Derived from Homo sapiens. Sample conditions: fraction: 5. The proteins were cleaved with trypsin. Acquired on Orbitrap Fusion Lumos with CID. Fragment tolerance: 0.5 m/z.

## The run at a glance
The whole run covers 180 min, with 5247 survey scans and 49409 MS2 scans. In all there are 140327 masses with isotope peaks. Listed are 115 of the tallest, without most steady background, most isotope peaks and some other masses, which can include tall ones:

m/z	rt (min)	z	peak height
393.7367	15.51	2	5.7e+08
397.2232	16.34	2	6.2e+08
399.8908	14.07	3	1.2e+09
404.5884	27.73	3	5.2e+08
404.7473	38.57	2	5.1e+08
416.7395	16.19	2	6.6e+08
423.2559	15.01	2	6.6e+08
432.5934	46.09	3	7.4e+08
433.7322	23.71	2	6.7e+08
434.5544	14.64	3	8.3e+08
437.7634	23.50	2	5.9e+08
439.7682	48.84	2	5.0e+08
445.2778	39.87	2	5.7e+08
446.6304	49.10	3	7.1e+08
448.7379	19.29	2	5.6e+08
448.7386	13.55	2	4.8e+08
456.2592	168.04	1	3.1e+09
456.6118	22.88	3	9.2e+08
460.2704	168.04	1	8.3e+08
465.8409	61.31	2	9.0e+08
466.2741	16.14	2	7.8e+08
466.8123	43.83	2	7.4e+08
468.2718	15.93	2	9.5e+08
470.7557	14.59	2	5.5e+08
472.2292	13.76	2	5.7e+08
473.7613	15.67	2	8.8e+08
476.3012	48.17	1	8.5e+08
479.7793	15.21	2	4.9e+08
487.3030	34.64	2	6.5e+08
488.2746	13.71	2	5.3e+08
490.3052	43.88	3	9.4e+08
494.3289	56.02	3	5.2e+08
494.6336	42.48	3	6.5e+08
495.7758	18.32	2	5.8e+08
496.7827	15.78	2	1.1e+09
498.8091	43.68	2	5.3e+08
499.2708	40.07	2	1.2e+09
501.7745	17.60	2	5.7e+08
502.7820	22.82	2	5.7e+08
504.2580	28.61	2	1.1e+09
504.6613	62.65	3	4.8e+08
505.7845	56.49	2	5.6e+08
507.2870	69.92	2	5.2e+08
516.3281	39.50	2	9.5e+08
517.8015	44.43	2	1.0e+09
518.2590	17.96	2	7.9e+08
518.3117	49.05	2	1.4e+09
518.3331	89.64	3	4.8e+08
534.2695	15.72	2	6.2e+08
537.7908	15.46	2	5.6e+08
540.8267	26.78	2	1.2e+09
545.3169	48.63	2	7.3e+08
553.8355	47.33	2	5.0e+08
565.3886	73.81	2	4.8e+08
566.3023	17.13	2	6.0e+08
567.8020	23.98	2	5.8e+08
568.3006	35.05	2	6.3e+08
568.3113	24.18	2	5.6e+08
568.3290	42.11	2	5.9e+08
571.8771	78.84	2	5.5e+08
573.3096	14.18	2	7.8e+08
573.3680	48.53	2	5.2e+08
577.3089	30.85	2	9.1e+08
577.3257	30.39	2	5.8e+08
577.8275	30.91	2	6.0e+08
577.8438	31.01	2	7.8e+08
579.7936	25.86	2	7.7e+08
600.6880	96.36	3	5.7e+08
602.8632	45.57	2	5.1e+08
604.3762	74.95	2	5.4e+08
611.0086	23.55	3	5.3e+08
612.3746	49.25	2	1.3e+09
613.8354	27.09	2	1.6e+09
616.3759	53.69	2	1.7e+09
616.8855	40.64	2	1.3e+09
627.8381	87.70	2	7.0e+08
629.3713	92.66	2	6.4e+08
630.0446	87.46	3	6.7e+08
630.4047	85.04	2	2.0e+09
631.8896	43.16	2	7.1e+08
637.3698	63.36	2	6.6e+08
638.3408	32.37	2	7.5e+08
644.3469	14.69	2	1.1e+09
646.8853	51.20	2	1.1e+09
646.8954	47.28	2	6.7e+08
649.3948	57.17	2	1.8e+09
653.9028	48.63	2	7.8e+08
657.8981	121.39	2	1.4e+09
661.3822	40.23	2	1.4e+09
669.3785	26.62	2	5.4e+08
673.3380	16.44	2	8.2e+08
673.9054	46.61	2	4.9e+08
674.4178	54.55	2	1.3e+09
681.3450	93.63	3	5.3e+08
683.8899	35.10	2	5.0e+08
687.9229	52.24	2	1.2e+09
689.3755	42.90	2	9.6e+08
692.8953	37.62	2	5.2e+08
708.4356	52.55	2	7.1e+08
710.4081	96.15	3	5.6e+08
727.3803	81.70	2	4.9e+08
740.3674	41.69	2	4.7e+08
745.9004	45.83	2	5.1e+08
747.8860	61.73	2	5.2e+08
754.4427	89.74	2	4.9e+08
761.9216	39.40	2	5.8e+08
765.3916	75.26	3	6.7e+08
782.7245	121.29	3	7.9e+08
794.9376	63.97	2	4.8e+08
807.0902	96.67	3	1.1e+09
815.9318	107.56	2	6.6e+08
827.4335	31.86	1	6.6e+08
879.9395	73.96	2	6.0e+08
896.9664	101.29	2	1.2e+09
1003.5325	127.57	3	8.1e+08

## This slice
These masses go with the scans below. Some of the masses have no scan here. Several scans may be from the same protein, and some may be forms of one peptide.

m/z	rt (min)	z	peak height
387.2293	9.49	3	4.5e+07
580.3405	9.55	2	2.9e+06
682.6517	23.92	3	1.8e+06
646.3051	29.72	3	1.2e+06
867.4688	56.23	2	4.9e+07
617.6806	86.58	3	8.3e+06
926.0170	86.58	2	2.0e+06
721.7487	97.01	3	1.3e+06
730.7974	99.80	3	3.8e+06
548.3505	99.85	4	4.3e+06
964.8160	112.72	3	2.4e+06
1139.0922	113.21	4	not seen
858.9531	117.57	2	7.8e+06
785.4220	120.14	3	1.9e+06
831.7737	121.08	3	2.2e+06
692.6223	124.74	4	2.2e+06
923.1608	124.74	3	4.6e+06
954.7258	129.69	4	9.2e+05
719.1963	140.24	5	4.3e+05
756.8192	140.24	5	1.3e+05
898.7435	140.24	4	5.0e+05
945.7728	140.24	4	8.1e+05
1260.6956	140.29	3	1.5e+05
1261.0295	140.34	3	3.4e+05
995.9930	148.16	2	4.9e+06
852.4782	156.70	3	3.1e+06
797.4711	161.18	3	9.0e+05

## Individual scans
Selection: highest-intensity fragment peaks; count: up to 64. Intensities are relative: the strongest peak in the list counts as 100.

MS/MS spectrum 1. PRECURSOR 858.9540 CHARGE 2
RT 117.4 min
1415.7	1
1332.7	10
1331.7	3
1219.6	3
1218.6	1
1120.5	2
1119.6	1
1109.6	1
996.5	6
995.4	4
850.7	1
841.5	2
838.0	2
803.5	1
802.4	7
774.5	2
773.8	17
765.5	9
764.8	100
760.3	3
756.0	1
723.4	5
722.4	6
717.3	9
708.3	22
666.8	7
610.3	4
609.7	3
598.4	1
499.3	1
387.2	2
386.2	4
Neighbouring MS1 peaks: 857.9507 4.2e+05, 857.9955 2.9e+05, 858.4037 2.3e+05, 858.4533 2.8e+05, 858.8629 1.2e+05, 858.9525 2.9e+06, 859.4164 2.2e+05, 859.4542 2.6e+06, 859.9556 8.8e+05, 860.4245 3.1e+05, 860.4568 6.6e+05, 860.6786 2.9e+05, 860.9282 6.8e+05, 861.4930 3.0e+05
Best hit: unknown

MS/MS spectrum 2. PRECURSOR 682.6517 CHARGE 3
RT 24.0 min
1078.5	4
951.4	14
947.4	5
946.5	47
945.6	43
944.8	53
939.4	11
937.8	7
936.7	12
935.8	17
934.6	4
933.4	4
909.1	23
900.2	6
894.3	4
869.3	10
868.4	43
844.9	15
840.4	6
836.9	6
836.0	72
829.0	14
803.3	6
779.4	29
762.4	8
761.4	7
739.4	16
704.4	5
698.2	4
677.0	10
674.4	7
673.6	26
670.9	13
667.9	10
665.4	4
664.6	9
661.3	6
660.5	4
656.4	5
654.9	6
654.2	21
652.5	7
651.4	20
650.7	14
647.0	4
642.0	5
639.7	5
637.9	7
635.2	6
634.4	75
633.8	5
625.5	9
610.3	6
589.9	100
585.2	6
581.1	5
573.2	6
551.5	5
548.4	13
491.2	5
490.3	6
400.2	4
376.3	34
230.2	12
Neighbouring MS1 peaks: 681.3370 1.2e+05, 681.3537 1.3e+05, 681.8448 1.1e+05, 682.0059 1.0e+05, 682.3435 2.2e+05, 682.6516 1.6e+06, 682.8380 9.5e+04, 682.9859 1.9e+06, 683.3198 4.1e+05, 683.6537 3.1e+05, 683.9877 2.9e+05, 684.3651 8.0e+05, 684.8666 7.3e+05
Best hit: [TMT6plex]-C[Carbamidomethyl]GYEEARGDQC[Carbamidomethyl]DK[TMT6plex]
Reliability: 0.99
From: Methionine--tRNA ligase, cytoplasmic (MARS1, P56192)
Fragment matches: {"y8^2": 589.9, "b9^2": 634.4, "b12^2": 836.0, "b5": 868.4, "y1": 376.3, "y4": 779.4, "y9^2": 654.2, "y3": 651.4, "b4": 739.4, "y12^2": 829.0, "y6": 951.4, "b7^2": 548.4, "b6": 939.4, "b5 M+1": 869.3, "parent-18^3": 677.0, "b9-18^2": 625.5, "y4-17": 762.4, "y4-18": 761.4, "y3 M+1": 652.5, "b3": 610.3, "a5": 840.4, "y6-18": 933.4, "b7-17": 1078.5}

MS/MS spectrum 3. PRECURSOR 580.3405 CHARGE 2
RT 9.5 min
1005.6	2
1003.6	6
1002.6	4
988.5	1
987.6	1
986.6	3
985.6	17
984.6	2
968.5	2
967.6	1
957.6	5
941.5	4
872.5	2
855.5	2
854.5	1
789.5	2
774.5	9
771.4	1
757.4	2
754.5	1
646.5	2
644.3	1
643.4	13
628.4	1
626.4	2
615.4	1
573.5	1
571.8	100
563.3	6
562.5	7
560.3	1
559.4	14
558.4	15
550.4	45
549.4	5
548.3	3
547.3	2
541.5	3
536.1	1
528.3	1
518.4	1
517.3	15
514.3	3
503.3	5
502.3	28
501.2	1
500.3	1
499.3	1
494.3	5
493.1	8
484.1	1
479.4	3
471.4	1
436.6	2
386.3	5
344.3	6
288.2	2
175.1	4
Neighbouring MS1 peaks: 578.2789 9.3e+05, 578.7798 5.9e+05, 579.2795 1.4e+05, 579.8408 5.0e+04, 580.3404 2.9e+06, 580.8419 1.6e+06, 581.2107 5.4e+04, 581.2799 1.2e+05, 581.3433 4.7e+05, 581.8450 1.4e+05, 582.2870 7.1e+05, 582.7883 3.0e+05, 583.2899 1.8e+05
Best hit: [TMT6plex]-RQEQTLR
Reliability: 0.99
From: Epiplakin (EPPK1, P58107)
Fragment matches: {"parent-18^2": 571.8, "b6": 985.6, "y4": 517.3, "b3": 643.4, "y6": 774.5, "b1": 386.3, "a6": 957.6, "y1": 175.1, "b6 M+1": 986.6, "b2": 514.3, "y5": 646.5, "b3-17": 626.4, "b6-17": 968.5, "y4 M+1": 518.4, "b3 M+1": 644.3}

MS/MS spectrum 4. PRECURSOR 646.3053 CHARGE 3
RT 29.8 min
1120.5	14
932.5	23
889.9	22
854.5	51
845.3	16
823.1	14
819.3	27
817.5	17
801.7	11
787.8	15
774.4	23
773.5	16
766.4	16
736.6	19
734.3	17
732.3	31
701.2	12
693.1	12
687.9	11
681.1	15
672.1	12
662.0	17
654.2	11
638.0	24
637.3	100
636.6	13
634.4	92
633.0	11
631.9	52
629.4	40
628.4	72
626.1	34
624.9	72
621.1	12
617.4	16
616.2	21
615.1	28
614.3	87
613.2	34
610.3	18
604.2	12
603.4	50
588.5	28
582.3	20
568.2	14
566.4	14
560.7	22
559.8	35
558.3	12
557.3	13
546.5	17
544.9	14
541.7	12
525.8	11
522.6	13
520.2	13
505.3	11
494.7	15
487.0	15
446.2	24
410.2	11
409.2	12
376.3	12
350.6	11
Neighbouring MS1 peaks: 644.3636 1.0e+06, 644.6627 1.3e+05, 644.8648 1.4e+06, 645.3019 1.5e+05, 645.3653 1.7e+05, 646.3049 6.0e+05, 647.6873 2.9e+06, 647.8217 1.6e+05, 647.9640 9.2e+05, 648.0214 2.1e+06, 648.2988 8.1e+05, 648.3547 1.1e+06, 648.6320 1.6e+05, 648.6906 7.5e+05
Best hit: [TMT6plex]-SSINSVDGESPNGSSDR
Reliability: 0.90
From: TBC1 domain family member 23 (TBC1D23, Q9NUY8)
Fragment matches: {"b4-17": 614.3, "b10^2": 603.4, "b9^2": 559.8, "y7": 732.3, "y8": 819.3, "y4-18": 446.2, "b7": 932.5, "y12^2": 610.3, "b6": 817.5, "y11": 1120.5, "a2": 376.3}

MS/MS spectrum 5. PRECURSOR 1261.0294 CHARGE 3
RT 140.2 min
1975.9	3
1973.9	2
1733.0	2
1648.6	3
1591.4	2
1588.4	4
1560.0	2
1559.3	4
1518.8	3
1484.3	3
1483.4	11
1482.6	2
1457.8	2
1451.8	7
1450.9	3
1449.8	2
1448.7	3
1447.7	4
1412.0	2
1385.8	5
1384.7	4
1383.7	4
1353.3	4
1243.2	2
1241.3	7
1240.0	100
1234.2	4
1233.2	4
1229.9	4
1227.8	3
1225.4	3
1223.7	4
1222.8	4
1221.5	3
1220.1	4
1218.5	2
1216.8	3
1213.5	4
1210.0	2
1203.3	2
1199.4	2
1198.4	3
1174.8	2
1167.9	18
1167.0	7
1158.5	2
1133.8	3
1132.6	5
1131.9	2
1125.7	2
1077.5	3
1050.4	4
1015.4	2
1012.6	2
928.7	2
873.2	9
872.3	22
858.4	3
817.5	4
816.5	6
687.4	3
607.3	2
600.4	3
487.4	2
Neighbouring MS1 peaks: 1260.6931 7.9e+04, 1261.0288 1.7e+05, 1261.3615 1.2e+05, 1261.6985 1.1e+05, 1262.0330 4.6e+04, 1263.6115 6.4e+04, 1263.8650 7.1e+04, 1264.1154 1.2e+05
Best hit: [TMT6plex]-SAVLSEPVLFLK[TMT6plex]PSTAYAPEGSPILM[Oxidation]PAYTR picked at isotope +1
Reliability: 0.98
From: Oxaloacetate tautomerase FAHD1, mitochondrial (FAHD1, Q6P587)
Fragment matches: {"b12^2": 872.3, "b6": 816.5, "b11": 1385.8, "y13": 1447.7, "b4": 600.4, "b5": 687.4, "y13 M+1": 1448.7, "y11": 1221.5, "y14": 1518.8, "y9": 1077.5, "b8": 1012.6, "b9": 1125.7, "y5": 607.3}

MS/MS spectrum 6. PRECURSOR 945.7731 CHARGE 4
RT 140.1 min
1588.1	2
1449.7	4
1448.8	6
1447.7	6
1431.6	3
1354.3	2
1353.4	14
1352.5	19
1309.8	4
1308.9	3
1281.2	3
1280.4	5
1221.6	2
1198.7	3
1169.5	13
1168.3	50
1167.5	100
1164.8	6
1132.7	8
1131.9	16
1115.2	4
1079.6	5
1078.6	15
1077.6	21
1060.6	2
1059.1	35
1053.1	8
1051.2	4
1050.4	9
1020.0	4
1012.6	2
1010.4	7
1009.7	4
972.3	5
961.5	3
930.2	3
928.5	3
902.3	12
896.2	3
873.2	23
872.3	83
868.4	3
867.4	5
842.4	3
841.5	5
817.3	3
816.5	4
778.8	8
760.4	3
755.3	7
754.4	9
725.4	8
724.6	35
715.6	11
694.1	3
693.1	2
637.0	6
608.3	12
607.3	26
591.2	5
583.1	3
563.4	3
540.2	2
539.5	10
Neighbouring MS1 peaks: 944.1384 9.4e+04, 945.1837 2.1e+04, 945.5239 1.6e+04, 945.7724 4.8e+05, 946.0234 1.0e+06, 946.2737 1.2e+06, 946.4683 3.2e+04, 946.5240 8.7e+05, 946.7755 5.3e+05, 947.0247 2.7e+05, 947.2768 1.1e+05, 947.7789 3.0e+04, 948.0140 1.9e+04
Best hit: [TMT6plex]-SAVLSEPVLFLK[TMT6plex]PSTAYAPEGSPILM[Oxidation]PAYTR
Reliability: 0.90
From: Oxaloacetate tautomerase FAHD1, mitochondrial (FAHD1, Q6P587)
Fragment matches: {"b18^2": 1167.5, "b12^2": 872.3, "y13^2": 724.6, "y5": 607.3, "y9": 1077.6, "b22^2": 1352.5, "b17^2 or y29^3": 1131.9, "y9 M+1": 1078.6, "y5 M+1": 608.3, "y9^2": 539.5, "b16^2": 1050.4, "y6": 754.4, "y10": 1164.8, "y13": 1447.7, "y15^2": 841.5, "y7": 867.4, "b20^2": 1280.4, "b6": 816.5, "y7 M+1": 868.4, "b21^2": 1308.9, "b8": 1012.6, "y11": 1221.6, "y9-17": 1060.6}

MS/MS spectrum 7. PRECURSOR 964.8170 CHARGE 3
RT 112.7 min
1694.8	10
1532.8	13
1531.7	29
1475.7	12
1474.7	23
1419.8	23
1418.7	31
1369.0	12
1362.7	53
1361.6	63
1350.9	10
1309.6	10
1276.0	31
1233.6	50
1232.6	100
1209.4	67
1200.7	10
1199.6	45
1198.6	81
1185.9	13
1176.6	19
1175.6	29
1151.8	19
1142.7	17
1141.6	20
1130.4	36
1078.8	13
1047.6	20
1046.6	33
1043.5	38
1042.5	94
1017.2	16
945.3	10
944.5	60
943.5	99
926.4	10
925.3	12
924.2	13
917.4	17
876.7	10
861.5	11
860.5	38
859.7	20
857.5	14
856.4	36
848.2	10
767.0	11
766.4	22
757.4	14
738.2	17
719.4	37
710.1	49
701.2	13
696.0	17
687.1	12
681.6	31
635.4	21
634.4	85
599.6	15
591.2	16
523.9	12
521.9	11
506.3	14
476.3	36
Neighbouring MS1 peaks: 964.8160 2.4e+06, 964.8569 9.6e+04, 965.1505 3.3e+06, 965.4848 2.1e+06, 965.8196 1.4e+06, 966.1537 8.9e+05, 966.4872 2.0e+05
Best hit: [TMT6plex]-IYQPEGEEGWLYGVVSHQDSITR
Reliability: 0.99
From: Lysine-specific demethylase 3B (KDM3B, Q7LBC6)
Fragment matches: {"b9": 1232.6, "y8": 943.5, "y9": 1042.5, "b3": 634.4, "y11": 1198.6, "b19^2": 1209.4, "y12": 1361.6, "y8 M+1": 944.5, "y12 M+1": 1362.7, "b9 M+1": 1233.6, "y11 M+1": 1199.6, "b5": 860.5, "y9 M+1": 1043.5, "y6": 719.4, "y20^2": 1130.4, "y7": 856.4, "y4": 476.3, "b7": 1046.6, "y12^2": 681.6, "y22^2": 1276.0, "b10": 1418.7, "b8": 1175.6, "b11": 1531.7, "y13": 1474.7, "b10 M+1": 1419.8, "b11^2": 766.4, "b3 M+1": 635.4, "y15^2": 859.7, "y10": 1141.6, "b7 M+1": 1047.6, "b18^2": 1151.8, "b8 M+1": 1176.6, "y13^2": 738.2, "y10 M+1": 1142.7, "y18^2": 1017.2, "y5": 591.2, "b2": 506.3, "b11-18^2": 757.4, "y7 M+1": 857.5, "y16^2": 924.2, "b11 M+1": 1532.8, "y13 M+1": 1475.7, "b7^2": 523.9, "b5 M+1": 861.5, "y9^2": 521.9, "b13^2": 876.7, "b21^2": 1309.6, "b12^2": 848.2, "b12": 1694.8}

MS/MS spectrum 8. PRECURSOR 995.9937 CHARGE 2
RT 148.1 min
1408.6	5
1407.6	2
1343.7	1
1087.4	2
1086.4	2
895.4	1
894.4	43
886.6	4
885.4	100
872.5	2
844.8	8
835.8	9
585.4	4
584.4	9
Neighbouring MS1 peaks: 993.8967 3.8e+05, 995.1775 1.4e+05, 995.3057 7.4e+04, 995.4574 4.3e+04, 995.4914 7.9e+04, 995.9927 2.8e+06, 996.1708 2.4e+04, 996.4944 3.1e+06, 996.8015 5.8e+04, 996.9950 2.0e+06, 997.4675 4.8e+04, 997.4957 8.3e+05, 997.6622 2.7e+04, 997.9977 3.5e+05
Best hit: [TMT6plex]-QLLPVC[Carbamidomethyl]DTWEDTVW
Reliability: 0.60
From: Nuclear pore complex protein Nup107 (NUP107, P57740), if the peptide is right
Fragment matches: {"b3": 584.4, "b3 M+1": 585.4, "y11": 1407.6}

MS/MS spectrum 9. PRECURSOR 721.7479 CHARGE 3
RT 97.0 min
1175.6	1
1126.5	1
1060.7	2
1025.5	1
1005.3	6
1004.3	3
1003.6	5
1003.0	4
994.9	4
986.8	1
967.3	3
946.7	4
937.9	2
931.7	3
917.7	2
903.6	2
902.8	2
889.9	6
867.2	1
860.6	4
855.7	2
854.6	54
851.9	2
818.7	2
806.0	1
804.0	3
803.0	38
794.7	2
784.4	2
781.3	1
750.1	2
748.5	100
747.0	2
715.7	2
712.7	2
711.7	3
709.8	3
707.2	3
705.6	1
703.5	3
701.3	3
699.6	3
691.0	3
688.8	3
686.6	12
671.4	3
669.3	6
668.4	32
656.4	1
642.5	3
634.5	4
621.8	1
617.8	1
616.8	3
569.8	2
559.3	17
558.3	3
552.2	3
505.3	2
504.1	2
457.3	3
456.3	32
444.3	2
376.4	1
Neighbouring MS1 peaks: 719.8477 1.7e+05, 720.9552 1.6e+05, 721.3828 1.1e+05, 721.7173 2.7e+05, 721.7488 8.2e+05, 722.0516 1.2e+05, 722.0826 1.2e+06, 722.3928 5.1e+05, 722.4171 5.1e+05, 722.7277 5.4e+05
Best hit: [TMT6plex]-VGSVRPLVTELDPDAPIR
Reliability: 0.99
From: Nuclear pore complex protein Nup107 (NUP107, P57740)
Fragment matches: {"b12^2": 748.5, "b14^2": 854.6, "y6": 668.4, "y4": 456.3, "y6 M+1": 669.3, "b10^2": 634.5, "b11^2": 691.0, "y4 M+1": 457.3}

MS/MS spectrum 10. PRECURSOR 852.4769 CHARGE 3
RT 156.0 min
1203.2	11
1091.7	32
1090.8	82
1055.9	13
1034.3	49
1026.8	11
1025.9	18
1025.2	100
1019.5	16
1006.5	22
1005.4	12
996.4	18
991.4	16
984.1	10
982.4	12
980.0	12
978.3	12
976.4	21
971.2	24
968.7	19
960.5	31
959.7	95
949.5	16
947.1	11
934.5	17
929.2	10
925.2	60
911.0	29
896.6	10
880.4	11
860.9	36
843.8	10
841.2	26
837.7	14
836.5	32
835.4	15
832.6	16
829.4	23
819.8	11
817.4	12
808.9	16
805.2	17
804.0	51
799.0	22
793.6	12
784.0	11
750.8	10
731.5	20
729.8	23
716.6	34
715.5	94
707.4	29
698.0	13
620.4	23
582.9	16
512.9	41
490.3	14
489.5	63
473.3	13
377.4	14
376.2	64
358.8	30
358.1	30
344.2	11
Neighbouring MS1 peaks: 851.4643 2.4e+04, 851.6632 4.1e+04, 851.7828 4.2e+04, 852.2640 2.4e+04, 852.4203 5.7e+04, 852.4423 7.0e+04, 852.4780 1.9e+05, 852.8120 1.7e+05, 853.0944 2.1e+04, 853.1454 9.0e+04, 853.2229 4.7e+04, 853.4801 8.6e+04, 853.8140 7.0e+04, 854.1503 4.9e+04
Best hit: [TMT6plex]-AGK[TMT6plex]PVIC[Trioxidation]ATQMLESMIK[TMT6plex]
Reliability: 0.80
From: Pyruvate kinase PKM (PKM, P14618), if the peptide is right
Fragment matches: {"b15-18^2": 1025.2, "b14-18^2": 959.7, "b3": 715.5, "b16^2": 1090.8, "y1": 376.2, "y2": 489.5, "b13^2": 925.2, "b11^2": 804.0, "b15^2": 1034.3, "b6^2": 512.9, "b12^2": 860.9, "b3 M+1": 716.6, "y5": 836.5, "b2 or b3^2": 358.1, "y4": 707.4, "y3": 620.4, "b14^2": 968.7, "y6": 949.5, "y5 M+1": 837.7, "y2 M+1": 490.3, "y1 M+1": 377.4}

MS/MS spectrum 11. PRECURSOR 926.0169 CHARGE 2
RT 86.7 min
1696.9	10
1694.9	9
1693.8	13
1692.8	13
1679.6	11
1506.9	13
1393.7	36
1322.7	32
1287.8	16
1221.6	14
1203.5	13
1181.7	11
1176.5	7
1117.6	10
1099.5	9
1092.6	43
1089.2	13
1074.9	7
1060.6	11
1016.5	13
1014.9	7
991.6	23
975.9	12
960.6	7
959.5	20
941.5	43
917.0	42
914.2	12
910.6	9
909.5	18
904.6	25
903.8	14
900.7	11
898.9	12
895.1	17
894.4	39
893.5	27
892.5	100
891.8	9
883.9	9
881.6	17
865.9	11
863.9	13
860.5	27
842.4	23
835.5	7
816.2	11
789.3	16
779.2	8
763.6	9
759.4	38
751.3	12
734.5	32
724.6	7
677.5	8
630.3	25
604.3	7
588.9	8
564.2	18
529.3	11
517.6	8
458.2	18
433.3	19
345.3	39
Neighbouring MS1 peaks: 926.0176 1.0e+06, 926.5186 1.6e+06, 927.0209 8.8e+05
Best hit: [TMT6plex]-DIATETVGTGIMGK[TMT6plex]
Reliability: 0.99
From: Inositol polyphosphate 5-phosphatase OCRL (OCRL, Q01968)
Fragment matches: {"y7": 892.5, "b7-18": 941.5, "y9": 1092.6, "parent-18^2": 917.0, "b1": 345.3, "b5": 759.4, "y12": 1393.7, "y11": 1322.7, "y5": 734.5, "y7 M+1": 893.5, "b6": 860.5, "b4": 630.3, "y8": 991.6, "b6-18": 842.4, "b7": 959.5, "y2": 433.3, "y3": 564.2, "b2": 458.2, "b11": 1287.8, "y10": 1221.6, "b8": 1016.5, "y13": 1506.9, "b3": 529.3, "b9": 1117.6, "b9-18": 1099.5, "y4": 677.5, "b7 M+1": 960.6, "y6": 835.5}

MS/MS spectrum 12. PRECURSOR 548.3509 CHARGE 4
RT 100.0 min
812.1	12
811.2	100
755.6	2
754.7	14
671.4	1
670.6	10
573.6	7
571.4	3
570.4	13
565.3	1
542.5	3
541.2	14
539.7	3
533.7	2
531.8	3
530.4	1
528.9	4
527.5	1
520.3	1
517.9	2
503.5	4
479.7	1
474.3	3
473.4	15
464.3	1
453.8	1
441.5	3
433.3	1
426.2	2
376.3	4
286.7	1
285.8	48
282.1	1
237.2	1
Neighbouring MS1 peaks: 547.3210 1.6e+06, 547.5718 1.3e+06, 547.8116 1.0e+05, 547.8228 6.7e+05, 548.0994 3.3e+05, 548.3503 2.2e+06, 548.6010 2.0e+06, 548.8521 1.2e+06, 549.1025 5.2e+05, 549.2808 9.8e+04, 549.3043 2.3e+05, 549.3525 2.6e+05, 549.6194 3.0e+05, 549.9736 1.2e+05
Best hit: [TMT6plex]-LDLQK[TMT6plex]PSVPAIPPK[TMT6plex]
Reliability: 0.99
From: SH3 domain-containing kinase-binding protein 1 (SH3KBP1, Q96B97)
Fragment matches: {"b11^2": 811.2, "y3^2": 285.8, "y2": 473.4, "b10^2 or y5": 754.7, "y3": 570.4, "b8^2": 670.6, "b5^2": 528.9, "y1": 376.3, "y2 M+1": 474.3}

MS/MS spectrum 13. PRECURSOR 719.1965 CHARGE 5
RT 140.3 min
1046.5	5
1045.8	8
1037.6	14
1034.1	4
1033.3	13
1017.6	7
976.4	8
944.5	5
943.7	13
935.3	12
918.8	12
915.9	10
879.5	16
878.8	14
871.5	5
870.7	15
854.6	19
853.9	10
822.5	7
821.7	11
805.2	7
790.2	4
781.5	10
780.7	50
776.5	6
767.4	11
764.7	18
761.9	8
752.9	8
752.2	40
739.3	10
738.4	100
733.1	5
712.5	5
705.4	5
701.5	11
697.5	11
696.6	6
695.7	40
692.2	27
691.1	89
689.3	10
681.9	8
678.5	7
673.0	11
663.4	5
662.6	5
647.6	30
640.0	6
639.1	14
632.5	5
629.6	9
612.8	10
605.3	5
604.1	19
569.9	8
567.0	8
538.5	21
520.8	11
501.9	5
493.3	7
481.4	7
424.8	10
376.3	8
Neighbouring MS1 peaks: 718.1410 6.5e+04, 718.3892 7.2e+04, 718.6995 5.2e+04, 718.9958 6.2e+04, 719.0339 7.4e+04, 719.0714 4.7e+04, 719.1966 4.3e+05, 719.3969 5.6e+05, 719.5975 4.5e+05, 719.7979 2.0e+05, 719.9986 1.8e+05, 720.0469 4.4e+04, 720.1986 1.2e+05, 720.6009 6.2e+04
Best hit: [TMT6plex]-DK[TMT6plex]PSVFSGLLGFEDNFSSMNLDK[TMT6plex]K[TMT6plex]
Reliability: 0.99
From: Inositol polyphosphate 5-phosphatase OCRL (OCRL, Q01968)
Fragment matches: {"y8^2": 691.1, "b11^2": 780.7, "b10^2": 752.2, "b9^2": 695.7, "y7^2": 647.6, "y5^2": 538.5, "y6^2": 604.1, "y9^2": 764.7, "b8^2": 639.1, "y12^2 or y4-18": 943.7, "b15^2": 1033.3, "b13^2": 918.8, "y14^3": 697.5, "y10^2": 821.7, "y3^2": 424.8, "b12^2": 853.9, "y12^3": 629.6, "y1": 376.3, "y14^2": 1045.8, "b6^2": 567.0, "y4^2": 481.4, "b5^2": 493.3}

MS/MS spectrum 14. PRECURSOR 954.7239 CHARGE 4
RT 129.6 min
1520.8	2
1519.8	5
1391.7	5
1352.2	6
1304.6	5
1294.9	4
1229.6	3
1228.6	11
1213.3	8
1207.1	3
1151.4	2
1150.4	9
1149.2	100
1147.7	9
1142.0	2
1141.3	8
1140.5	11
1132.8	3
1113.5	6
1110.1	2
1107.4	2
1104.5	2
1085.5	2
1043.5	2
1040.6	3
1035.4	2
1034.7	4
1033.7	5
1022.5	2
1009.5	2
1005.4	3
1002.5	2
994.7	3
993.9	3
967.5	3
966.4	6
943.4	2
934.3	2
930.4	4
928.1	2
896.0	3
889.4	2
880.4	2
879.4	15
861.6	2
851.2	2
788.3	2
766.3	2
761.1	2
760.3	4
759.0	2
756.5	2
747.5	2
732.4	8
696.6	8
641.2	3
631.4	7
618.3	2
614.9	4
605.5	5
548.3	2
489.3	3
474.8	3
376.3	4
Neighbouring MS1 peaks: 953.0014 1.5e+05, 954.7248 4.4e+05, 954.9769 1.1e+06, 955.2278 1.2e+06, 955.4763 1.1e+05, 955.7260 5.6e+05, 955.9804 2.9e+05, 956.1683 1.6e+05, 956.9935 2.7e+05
Best hit: [TMT6plex]-GC[Carbamidomethyl]ALTFSFDYQPNPEETLLQQNGTQEEIK[TMT6plex]
Reliability: 0.99
From: Queuine tRNA-ribosyltransferase accessory subunit 2 (QTRT2, Q9H974)
Fragment matches: {"y18^2": 1149.2, "b6": 879.4, "y18-18^2 or y18-17^2": 1140.5, "b9": 1228.6, "y8": 1147.7, "y19^2": 1213.3, "b10^2": 696.6, "b5": 732.4, "b4": 631.4, "b8": 1113.5, "y21^2": 1352.2, "b7": 966.4, "b11": 1519.8, "b10": 1391.7, "y7": 1033.7, "y1": 376.3, "y20^2": 1294.9, "b9 M+1": 1229.6, "y2": 489.3, "b19^2": 1207.1, "b7 M+1": 967.5, "y11^2": 759.0, "b6 M+1": 880.4, "b11 M+1": 1520.8, "y3": 618.3, "y4": 747.5}

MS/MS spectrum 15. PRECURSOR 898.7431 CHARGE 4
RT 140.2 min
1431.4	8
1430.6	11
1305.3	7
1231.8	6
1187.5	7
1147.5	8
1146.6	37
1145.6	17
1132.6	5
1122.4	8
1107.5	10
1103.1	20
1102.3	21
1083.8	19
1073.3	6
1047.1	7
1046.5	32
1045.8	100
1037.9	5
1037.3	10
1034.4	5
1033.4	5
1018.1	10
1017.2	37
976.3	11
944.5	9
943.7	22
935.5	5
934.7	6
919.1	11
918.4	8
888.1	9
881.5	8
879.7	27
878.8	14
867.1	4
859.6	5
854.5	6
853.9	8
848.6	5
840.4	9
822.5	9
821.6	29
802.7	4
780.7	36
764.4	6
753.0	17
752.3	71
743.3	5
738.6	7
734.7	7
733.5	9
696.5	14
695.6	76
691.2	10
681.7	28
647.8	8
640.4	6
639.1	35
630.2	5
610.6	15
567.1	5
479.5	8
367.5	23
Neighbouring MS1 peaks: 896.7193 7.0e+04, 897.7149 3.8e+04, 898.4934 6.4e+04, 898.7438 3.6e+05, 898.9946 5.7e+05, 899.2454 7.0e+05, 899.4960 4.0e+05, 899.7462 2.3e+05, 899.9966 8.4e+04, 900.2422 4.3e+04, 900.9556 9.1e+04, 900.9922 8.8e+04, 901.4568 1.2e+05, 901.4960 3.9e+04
Same neutral mass as scan 13, at another charge and at about the same time. Recurring here: scan 13's b10^2, b11^2, b12^2, b13^2, y8^2, y9^2, y10^2 and y14^2.
Best hit: [TMT6plex]-DK[TMT6plex]PSVFSGLLGFEDNFSSMNLDK[TMT6plex]K[TMT6plex]
Reliability: 0.99
From: Inositol polyphosphate 5-phosphatase OCRL (OCRL, Q01968)
Fragment matches: {"y14^2": 1045.8, "b9^2": 695.6, "b10^2": 752.3, "y13^2": 1017.2, "b11^2": 780.7, "b8^2": 639.1, "y10^2": 821.6, "y2^2": 367.5, "y12^2 or y4-18": 943.7, "y15^2": 1102.3, "b7^2": 610.6, "b14^2": 976.3, "b22^2": 1430.6, "y8^2": 691.2, "y2": 733.5, "b12^2": 853.9, "b13^2": 918.4, "y9^2": 764.4, "y12-18^2": 934.7, "b6^2": 567.1, "b6": 1132.6, "y3": 848.6}

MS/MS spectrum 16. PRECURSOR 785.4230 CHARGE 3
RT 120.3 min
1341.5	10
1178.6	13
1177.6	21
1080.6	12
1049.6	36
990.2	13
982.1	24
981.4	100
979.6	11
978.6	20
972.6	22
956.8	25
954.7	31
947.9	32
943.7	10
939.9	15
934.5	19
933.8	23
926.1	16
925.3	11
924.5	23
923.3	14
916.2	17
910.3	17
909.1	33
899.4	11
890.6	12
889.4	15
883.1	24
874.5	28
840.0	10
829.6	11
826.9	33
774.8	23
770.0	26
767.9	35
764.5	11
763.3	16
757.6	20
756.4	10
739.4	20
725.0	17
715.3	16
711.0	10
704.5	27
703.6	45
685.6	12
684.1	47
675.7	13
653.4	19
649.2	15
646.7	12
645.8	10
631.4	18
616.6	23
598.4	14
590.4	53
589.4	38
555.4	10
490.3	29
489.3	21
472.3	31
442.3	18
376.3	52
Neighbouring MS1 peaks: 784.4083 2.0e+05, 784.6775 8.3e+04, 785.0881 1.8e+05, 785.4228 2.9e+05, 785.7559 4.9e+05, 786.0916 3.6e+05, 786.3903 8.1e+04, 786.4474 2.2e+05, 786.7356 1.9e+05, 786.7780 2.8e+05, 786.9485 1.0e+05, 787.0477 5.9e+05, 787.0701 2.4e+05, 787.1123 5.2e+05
Best hit: [TMT6plex]-VIFPYEAQN[Deamidated]DDELTIK[TMT6plex]
Reliability: 0.70
Competing matches: [TMT6plex]-VIFPYEAQ[Deamidated]NDDELTIK[TMT6plex] (0.25)
The peaks do not settle the modification site.
From: SH3 domain-containing kinase-binding protein 1 (SH3KBP1, Q96B97)
Fragment matches, taking the likeliest candidate: {"y3": 590.4, "y1": 376.3, "y4": 703.6, "b7": 1049.6, "y2-17": 472.3, "b13^2": 883.1, "b14^2": 933.8, "b14-18^2": 924.5, "y8 or b8": 1177.6, "y2": 489.3, "b6": 978.6, "y9^2": 653.4, "b2": 442.3, "b15^2": 990.2, "y4-18": 685.6, "b6 M+1": 979.6}

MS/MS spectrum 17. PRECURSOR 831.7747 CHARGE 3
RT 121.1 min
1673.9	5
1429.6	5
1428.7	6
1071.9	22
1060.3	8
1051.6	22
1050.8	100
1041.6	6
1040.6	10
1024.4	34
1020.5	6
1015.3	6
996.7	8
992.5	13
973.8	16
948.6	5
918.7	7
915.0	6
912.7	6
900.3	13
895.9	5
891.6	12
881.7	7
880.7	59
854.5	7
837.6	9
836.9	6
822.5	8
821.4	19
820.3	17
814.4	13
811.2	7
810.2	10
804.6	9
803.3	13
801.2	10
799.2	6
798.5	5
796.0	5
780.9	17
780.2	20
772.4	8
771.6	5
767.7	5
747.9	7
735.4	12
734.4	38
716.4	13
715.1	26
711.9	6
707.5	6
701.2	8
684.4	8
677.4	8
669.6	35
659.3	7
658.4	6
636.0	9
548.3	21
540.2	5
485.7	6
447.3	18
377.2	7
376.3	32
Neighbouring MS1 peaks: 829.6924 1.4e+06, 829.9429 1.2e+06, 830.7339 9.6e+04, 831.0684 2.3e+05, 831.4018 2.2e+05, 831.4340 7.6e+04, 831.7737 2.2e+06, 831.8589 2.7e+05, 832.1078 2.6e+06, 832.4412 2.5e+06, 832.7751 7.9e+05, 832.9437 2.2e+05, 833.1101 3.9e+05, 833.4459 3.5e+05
Best hit: [TMT6plex]-VANAVLDGADC[Carbamidomethyl]IMLSGETAK[TMT6plex]
Reliability: 0.99
From: Pyruvate kinase PKM (PKM, P14618) (or a close relative)
Fragment matches: {"b19-18^2": 1050.8, "b15^2": 880.7, "y5": 734.4, "y10^2": 669.6, "b18^2": 1024.4, "y1": 376.3, "b12^2": 715.1, "y3": 548.3, "b13^2": 780.2, "y6": 821.4, "y2": 447.3, "b17^2": 973.8, "y5-18": 716.4, "b16-18^2": 900.3, "y5 M+1": 735.4, "b9": 1040.6, "b5": 684.4, "y4": 677.4, "y6 M+1": 822.5, "y1 M+1": 377.2, "y4-18": 659.3, "b9 M+1": 1041.6, "b7": 912.7, "b11^2": 658.4, "b12": 1428.7, "b14^2": 836.9, "b12 M+1": 1429.6, "b13-18^2": 771.6}

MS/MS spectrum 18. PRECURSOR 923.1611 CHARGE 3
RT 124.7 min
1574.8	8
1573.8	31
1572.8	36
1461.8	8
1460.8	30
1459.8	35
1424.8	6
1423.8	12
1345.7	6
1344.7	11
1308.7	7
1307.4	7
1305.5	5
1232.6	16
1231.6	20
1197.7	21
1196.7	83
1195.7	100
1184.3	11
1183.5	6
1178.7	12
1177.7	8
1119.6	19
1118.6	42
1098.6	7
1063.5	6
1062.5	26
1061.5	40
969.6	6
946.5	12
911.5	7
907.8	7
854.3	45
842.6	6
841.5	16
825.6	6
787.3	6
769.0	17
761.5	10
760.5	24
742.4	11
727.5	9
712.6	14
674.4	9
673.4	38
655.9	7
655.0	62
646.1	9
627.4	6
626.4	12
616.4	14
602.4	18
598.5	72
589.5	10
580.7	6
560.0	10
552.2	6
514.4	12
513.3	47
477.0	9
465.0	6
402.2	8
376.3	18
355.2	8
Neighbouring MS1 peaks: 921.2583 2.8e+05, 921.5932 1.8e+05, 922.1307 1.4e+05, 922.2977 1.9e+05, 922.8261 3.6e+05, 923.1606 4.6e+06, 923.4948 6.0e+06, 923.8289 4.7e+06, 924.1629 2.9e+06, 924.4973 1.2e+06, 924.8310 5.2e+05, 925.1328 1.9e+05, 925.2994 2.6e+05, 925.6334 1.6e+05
Best hit: [TMT6plex]-GDSLASWDGILDLPEQNTIHK[TMT6plex]
Reliability: 0.99
From: TBC1 domain family member 23 (TBC1D23, Q9NUY8)
Fragment matches: {"y8": 1195.7, "y8^2": 598.5, "y9^2": 655.0, "y2": 513.3, "y13^2": 854.3, "b9": 1118.6, "b8": 1061.5, "b5": 673.4, "b13": 1572.8, "b12": 1459.8, "b13 M+1": 1573.8, "b12 M+1": 1460.8, "b8 M+1": 1062.5, "b6": 760.5, "b10": 1231.6, "b9 M+1": 1119.6, "y1": 376.3, "b4": 602.4, "y11^2": 769.0, "y5": 841.5, "b10 M+1": 1232.6, "y10^2": 712.6, "b10^2": 616.4, "y3": 626.4, "y2 M+1": 514.4, "y10": 1423.8, "b7": 946.5, "y8-17": 1178.7, "b6-18": 742.4, "b11": 1344.7, "b9^2": 560.0, "b6 M+1": 761.5, "y4": 727.5, "b5 M+1": 674.4, "y8-18": 1177.7, "b2": 402.2, "y7": 1098.6, "y14^2": 911.5, "y9": 1308.7, "b11 M+1": 1345.7, "y5 M+1": 842.6, "y10 M+1": 1424.8, "y3 M+1": 627.4, "y19^2": 1183.5, "y6": 969.6, "y12^2": 825.6}

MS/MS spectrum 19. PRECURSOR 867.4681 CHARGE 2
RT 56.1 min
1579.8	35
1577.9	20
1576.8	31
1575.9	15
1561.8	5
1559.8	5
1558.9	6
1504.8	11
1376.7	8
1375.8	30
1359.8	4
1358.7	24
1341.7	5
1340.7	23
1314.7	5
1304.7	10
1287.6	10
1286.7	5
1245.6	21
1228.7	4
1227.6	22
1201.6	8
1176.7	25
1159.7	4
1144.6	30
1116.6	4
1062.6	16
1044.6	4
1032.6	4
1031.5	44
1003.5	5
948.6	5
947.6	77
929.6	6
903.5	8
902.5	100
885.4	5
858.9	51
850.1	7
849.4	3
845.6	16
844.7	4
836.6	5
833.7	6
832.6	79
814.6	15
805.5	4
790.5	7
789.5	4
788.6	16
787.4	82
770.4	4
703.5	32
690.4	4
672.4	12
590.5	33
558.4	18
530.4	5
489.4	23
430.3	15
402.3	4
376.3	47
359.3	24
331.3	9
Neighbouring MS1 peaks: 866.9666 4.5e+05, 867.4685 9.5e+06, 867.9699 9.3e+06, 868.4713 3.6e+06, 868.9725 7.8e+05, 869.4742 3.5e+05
Best hit: [TMT6plex]-EAQNDDELTIK[TMT6plex]
Reliability: 0.99
From: SH3 domain-containing kinase-binding protein 1 (SH3KBP1, Q96B97)
Fragment matches: {"b6": 902.5, "b5": 787.4, "y5": 832.6, "y6": 947.6, "parent-18^2": 858.9, "y1": 376.3, "b7": 1031.5, "y3": 590.5, "y4": 703.5, "b8": 1144.6, "y10": 1375.8, "y8": 1176.7, "b10": 1358.7, "b1": 359.3, "y2": 489.4, "b10-18": 1340.7, "b9-18": 1227.6, "b9": 1245.6, "b3": 558.4, "b5 M+1": 788.6, "y7": 1062.6, "y5-18": 814.6, "b2": 430.3, "b4": 672.4, "y9-17": 1287.6, "y9": 1304.7, "a1": 331.3, "y10 M+1": 1376.7, "b6 M+1": 903.5, "y5 M+1": 833.7, "y6-18": 929.6, "b6-17": 885.4, "y6 M+1": 948.6, "a7": 1003.5, "y9-18": 1286.7, "a3": 530.4, "a8": 1116.6, "b7 M+1": 1032.6, "y8-17": 1159.7, "b10 M+1": 1359.8, "a2": 402.3, "y7-18": 1044.6, "b5-17": 770.4}

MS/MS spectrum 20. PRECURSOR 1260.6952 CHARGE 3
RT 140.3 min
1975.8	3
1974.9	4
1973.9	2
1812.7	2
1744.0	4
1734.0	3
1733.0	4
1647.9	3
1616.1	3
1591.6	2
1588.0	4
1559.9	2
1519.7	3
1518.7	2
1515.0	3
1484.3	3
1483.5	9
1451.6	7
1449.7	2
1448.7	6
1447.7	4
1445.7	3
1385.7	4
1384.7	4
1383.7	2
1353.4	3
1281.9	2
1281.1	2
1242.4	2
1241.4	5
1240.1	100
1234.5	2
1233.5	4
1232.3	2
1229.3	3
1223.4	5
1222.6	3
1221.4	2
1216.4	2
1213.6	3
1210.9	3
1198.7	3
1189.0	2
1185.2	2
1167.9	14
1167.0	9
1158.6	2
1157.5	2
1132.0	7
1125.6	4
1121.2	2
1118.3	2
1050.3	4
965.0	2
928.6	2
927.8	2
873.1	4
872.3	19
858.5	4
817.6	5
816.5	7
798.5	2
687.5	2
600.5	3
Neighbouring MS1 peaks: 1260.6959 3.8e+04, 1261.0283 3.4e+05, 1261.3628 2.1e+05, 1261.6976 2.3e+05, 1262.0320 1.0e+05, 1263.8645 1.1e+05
The same neutral mass as scan 6, at another charge and at about the same time. Recurring here: scan 6's b6, b12^2, b16^2, y11 and y13.
Best hit: [TMT6plex]-SAVLSEPVLFLK[TMT6plex]PSTAYAPEGSPILM[Oxidation]PAYTR
Reliability: 0.90
From: Oxaloacetate tautomerase FAHD1, mitochondrial (FAHD1, Q6P587)
Fragment matches: {"b12^2": 872.3, "b18^2": 1167.0, "b6": 816.5, "y13": 1447.7, "y23^2": 1384.7, "b9": 1125.6, "b16^2": 1050.3, "b4": 600.5, "y11": 1221.4, "b5": 687.5, "y17^2": 927.8, "y14": 1518.7}

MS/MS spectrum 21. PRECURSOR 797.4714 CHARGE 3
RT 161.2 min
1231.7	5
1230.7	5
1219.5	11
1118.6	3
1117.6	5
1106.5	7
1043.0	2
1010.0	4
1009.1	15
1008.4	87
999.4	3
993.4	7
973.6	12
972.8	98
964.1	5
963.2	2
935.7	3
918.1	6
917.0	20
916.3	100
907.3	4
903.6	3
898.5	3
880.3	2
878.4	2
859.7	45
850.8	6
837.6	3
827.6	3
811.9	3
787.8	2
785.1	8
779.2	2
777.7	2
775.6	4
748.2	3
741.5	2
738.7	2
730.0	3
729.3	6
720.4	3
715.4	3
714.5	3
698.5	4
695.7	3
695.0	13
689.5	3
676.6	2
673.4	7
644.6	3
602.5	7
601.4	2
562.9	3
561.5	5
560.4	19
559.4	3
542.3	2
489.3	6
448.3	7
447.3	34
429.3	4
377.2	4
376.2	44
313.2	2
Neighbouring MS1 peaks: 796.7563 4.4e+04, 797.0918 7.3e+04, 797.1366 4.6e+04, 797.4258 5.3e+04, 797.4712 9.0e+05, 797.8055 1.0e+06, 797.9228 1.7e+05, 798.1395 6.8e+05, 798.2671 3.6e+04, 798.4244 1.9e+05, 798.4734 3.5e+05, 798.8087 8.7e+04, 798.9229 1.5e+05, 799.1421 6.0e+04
Best hit: [TMT6plex]-MQSLTLDVLGTSELLLAK[TMT6plex]
Reliability: 0.90
From: Arf-GAP with SH3 domain, ANK repeat and PH domain-containing protein 2 (ASAP2, O43150)
Fragment matches: {"b15^2": 916.3, "b16^2": 972.8, "b17^2": 1008.4, "b14^2": 859.7, "y1": 376.2, "y2": 447.3, "y3": 560.4, "b11^2": 695.0, "y2 M+1": 448.3, "y4": 673.4, "b2": 489.3, "b8": 1117.6, "y3 M+1": 561.5, "b9": 1230.7, "y2-18": 429.3, "y1 M+1": 377.2, "b8 M+1": 1118.6, "b6": 903.6, "y3-18": 542.3}

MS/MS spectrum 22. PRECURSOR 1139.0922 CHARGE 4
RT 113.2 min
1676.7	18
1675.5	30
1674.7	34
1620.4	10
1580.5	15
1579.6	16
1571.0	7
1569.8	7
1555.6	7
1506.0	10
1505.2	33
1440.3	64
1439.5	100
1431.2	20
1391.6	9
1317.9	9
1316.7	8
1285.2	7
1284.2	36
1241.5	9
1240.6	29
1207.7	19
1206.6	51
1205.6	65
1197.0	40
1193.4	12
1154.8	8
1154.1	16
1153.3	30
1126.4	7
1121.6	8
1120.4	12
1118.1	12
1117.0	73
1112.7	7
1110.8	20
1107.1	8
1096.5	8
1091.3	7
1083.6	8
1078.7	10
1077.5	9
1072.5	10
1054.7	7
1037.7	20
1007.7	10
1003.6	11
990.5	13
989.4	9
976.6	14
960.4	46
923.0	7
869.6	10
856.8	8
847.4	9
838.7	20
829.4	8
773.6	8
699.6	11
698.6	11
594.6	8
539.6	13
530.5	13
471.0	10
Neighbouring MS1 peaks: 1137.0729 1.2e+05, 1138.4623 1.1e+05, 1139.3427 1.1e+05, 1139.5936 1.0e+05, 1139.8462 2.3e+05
Best hit: [TMT6plex]-SSSPTSSLTQPIEMPTLSSSPTEERPTVGPGQQDN[Deamidated]PLLK[TMT6plex]
Reliability: 0.45
Competing matches: [TMT6plex]-SSSPTSSLTQPIEMPTLSSSPTEERPTVGPGQQDNPLLK[TMT6plex] picked at isotope +1 (0.15); [TMT6plex]-SSSPTSSLTQPIEMPTLSSSPTEERPTVGPGQ[Deamidated]QDNPLLK[TMT6plex] (0.10); [TMT6plex]-SSSPTSSLTQPIEMPTLSSSPTEERPTVGPGQQ[Deamidated]DNPLLK[TMT6plex] (0.10)
Either deamidation, or the instrument picked a heavier isotope.
From: Lysine-specific demethylase 3B (KDM3B, Q7LBC6)
Fragment matches, taking the likeliest candidate: {"y25^2": 1439.5, "y29^3": 1117.0, "b10": 1205.6, "b10 M+1": 1206.6, "y25^3": 960.4, "y20^2": 1197.0, "y22^2": 1284.2, "y29^2": 1674.7, "y26^2": 1505.2, "y19^2": 1153.3, "y21^2": 1240.6, "b18^2": 1037.7, "b14^2 or y14-18^2": 838.7, "b28^2": 1579.6, "b8": 976.6, "y31^3": 1193.4, "y24^2": 1391.6, "y14^2": 847.4, "b9": 1077.5, "y22^3": 856.8, "y17^2": 1054.7, "y27^2": 1569.8}

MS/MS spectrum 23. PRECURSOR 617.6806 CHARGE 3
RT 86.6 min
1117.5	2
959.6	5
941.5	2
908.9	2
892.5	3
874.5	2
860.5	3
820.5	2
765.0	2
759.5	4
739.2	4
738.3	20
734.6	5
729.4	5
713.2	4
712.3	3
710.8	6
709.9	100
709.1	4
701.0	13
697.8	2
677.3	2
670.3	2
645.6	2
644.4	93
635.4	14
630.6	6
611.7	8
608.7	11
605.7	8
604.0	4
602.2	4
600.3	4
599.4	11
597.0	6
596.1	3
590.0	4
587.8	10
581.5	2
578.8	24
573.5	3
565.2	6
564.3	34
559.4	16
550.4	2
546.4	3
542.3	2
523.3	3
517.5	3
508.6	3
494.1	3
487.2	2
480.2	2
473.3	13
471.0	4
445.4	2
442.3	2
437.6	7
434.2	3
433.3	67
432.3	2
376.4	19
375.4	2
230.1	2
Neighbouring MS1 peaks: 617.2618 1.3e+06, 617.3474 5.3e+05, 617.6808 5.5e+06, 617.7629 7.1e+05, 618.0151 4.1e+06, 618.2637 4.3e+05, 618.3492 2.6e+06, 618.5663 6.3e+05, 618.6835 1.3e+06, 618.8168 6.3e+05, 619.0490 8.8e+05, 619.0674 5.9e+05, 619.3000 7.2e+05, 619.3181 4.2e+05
The same neutral mass as scan 11, in a different charge state and at about the same time. The peaks in common include scan 11's b4, b5, b6, b7, y2, y3, y5 and y7.
Best hit: [TMT6plex]-DIATETVGTGIMGK[TMT6plex]
Reliability: 0.99
From: Inositol polyphosphate 5-phosphatase OCRL (OCRL, Q01968)
Fragment matches: {"b12^2": 709.9, "b11^2": 644.4, "y2": 433.3, "y3": 564.3, "b10-18^2": 578.8, "b13^2": 738.3, "y1": 376.4, "b9^2": 559.4, "b11-18^2": 635.4, "b12-18^2": 701.0, "b10^2": 587.8, "b4": 630.6, "y3 M+1": 565.2, "y5": 734.6, "b7": 959.6, "b5": 759.5, "y2 M+1": 434.2, "y7": 892.5, "y3-18": 546.4, "b6": 860.5}

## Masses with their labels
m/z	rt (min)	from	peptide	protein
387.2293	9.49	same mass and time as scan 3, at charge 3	[TMT6plex]-RQEQTLR	EPPK1
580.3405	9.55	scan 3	[TMT6plex]-RQEQTLR	EPPK1
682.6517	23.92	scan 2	[TMT6plex]-C[Carbamidomethyl]GYEEARGDQC[Carbamidomethyl]DK[TMT6plex]	MARS1
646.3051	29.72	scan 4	[TMT6plex]-SSINSVDGESPNGSSDR	TBC1D23
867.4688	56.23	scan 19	[TMT6plex]-EAQNDDELTIK[TMT6plex]	SH3KBP1
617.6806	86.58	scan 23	[TMT6plex]-DIATETVGTGIMGK[TMT6plex]	OCRL
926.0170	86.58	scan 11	[TMT6plex]-DIATETVGTGIMGK[TMT6plex]	OCRL
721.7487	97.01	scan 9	[TMT6plex]-VGSVRPLVTELDPDAPIR	NUP107
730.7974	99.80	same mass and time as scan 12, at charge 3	[TMT6plex]-LDLQK[TMT6plex]PSVPAIPPK[TMT6plex]	SH3KBP1
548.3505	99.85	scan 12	[TMT6plex]-LDLQK[TMT6plex]PSVPAIPPK[TMT6plex]	SH3KBP1
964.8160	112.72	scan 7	[TMT6plex]-IYQPEGEEGWLYGVVSHQDSITR	KDM3B
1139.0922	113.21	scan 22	[TMT6plex]-SSSPTSSLTQPIEMPTLSSSPTEERPTVGPGQQDN[Deamidated]PLLK[TMT6plex] (uncertain)	KDM3B
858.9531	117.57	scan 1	unknown	-
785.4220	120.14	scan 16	[TMT6plex]-VIFPYEAQN[Deamidated]DDELTIK[TMT6plex] (site uncertain)	SH3KBP1
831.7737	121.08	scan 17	[TMT6plex]-VANAVLDGADC[Carbamidomethyl]IMLSGETAK[TMT6plex]	PKM (or a close relative)
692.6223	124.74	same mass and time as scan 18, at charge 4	[TMT6plex]-GDSLASWDGILDLPEQNTIHK[TMT6plex]	TBC1D23
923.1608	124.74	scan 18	[TMT6plex]-GDSLASWDGILDLPEQNTIHK[TMT6plex]	TBC1D23
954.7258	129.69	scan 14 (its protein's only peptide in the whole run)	[TMT6plex]-GC[Carbamidomethyl]ALTFSFDYQPNPEETLLQQNGTQEEIK[TMT6plex]	QTRT2 (rests on one peptide)
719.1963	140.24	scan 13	[TMT6plex]-DK[TMT6plex]PSVFSGLLGFEDNFSSMNLDK[TMT6plex]K[TMT6plex]	OCRL
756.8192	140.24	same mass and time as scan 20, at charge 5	[TMT6plex]-SAVLSEPVLFLK[TMT6plex]PSTAYAPEGSPILM[Oxidation]PAYTR	FAHD1
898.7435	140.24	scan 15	[TMT6plex]-DK[TMT6plex]PSVFSGLLGFEDNFSSMNLDK[TMT6plex]K[TMT6plex]	OCRL
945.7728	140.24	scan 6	[TMT6plex]-SAVLSEPVLFLK[TMT6plex]PSTAYAPEGSPILM[Oxidation]PAYTR	FAHD1
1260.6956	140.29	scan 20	[TMT6plex]-SAVLSEPVLFLK[TMT6plex]PSTAYAPEGSPILM[Oxidation]PAYTR	FAHD1
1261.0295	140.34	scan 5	[TMT6plex]-SAVLSEPVLFLK[TMT6plex]PSTAYAPEGSPILM[Oxidation]PAYTR picked at isotope +1	FAHD1
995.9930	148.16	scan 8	[TMT6plex]-QLLPVC[Carbamidomethyl]DTWEDTVW (uncertain)	NUP107, if the peptide is right
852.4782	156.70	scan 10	[TMT6plex]-AGK[TMT6plex]PVIC[Trioxidation]ATQMLESMIK[TMT6plex] (uncertain)	PKM, if the peptide is right
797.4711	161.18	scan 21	[TMT6plex]-MQSLTLDVLGTSELLLAK[TMT6plex]	ASAP2

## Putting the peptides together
- Scans 4 and 18: 2 peptides of TBC1 domain family member 23 (TBC1D23, Q9NUY8). These scans cover residues 64-84 and 465-481 of its 699 residues.
- Scans 7 and 22: 2 peptides of Lysine-specific demethylase 3B (KDM3B, Q7LBC6). These scans cover residues 205-227 and 725-763 of its 1761 residues.
- Scans 11, 13, 15 and 23: 2 peptides of Inositol polyphosphate 5-phosphatase OCRL (OCRL, Q01968). These scans cover residues 140-163 and 338-351 of its 901 residues.
- Scans 12, 16 and 19: 3 peptides of SH3 domain-containing kinase-binding protein 1 (SH3KBP1, Q96B97). These scans cover residues 274-289 and 388-401 of its 665 residues.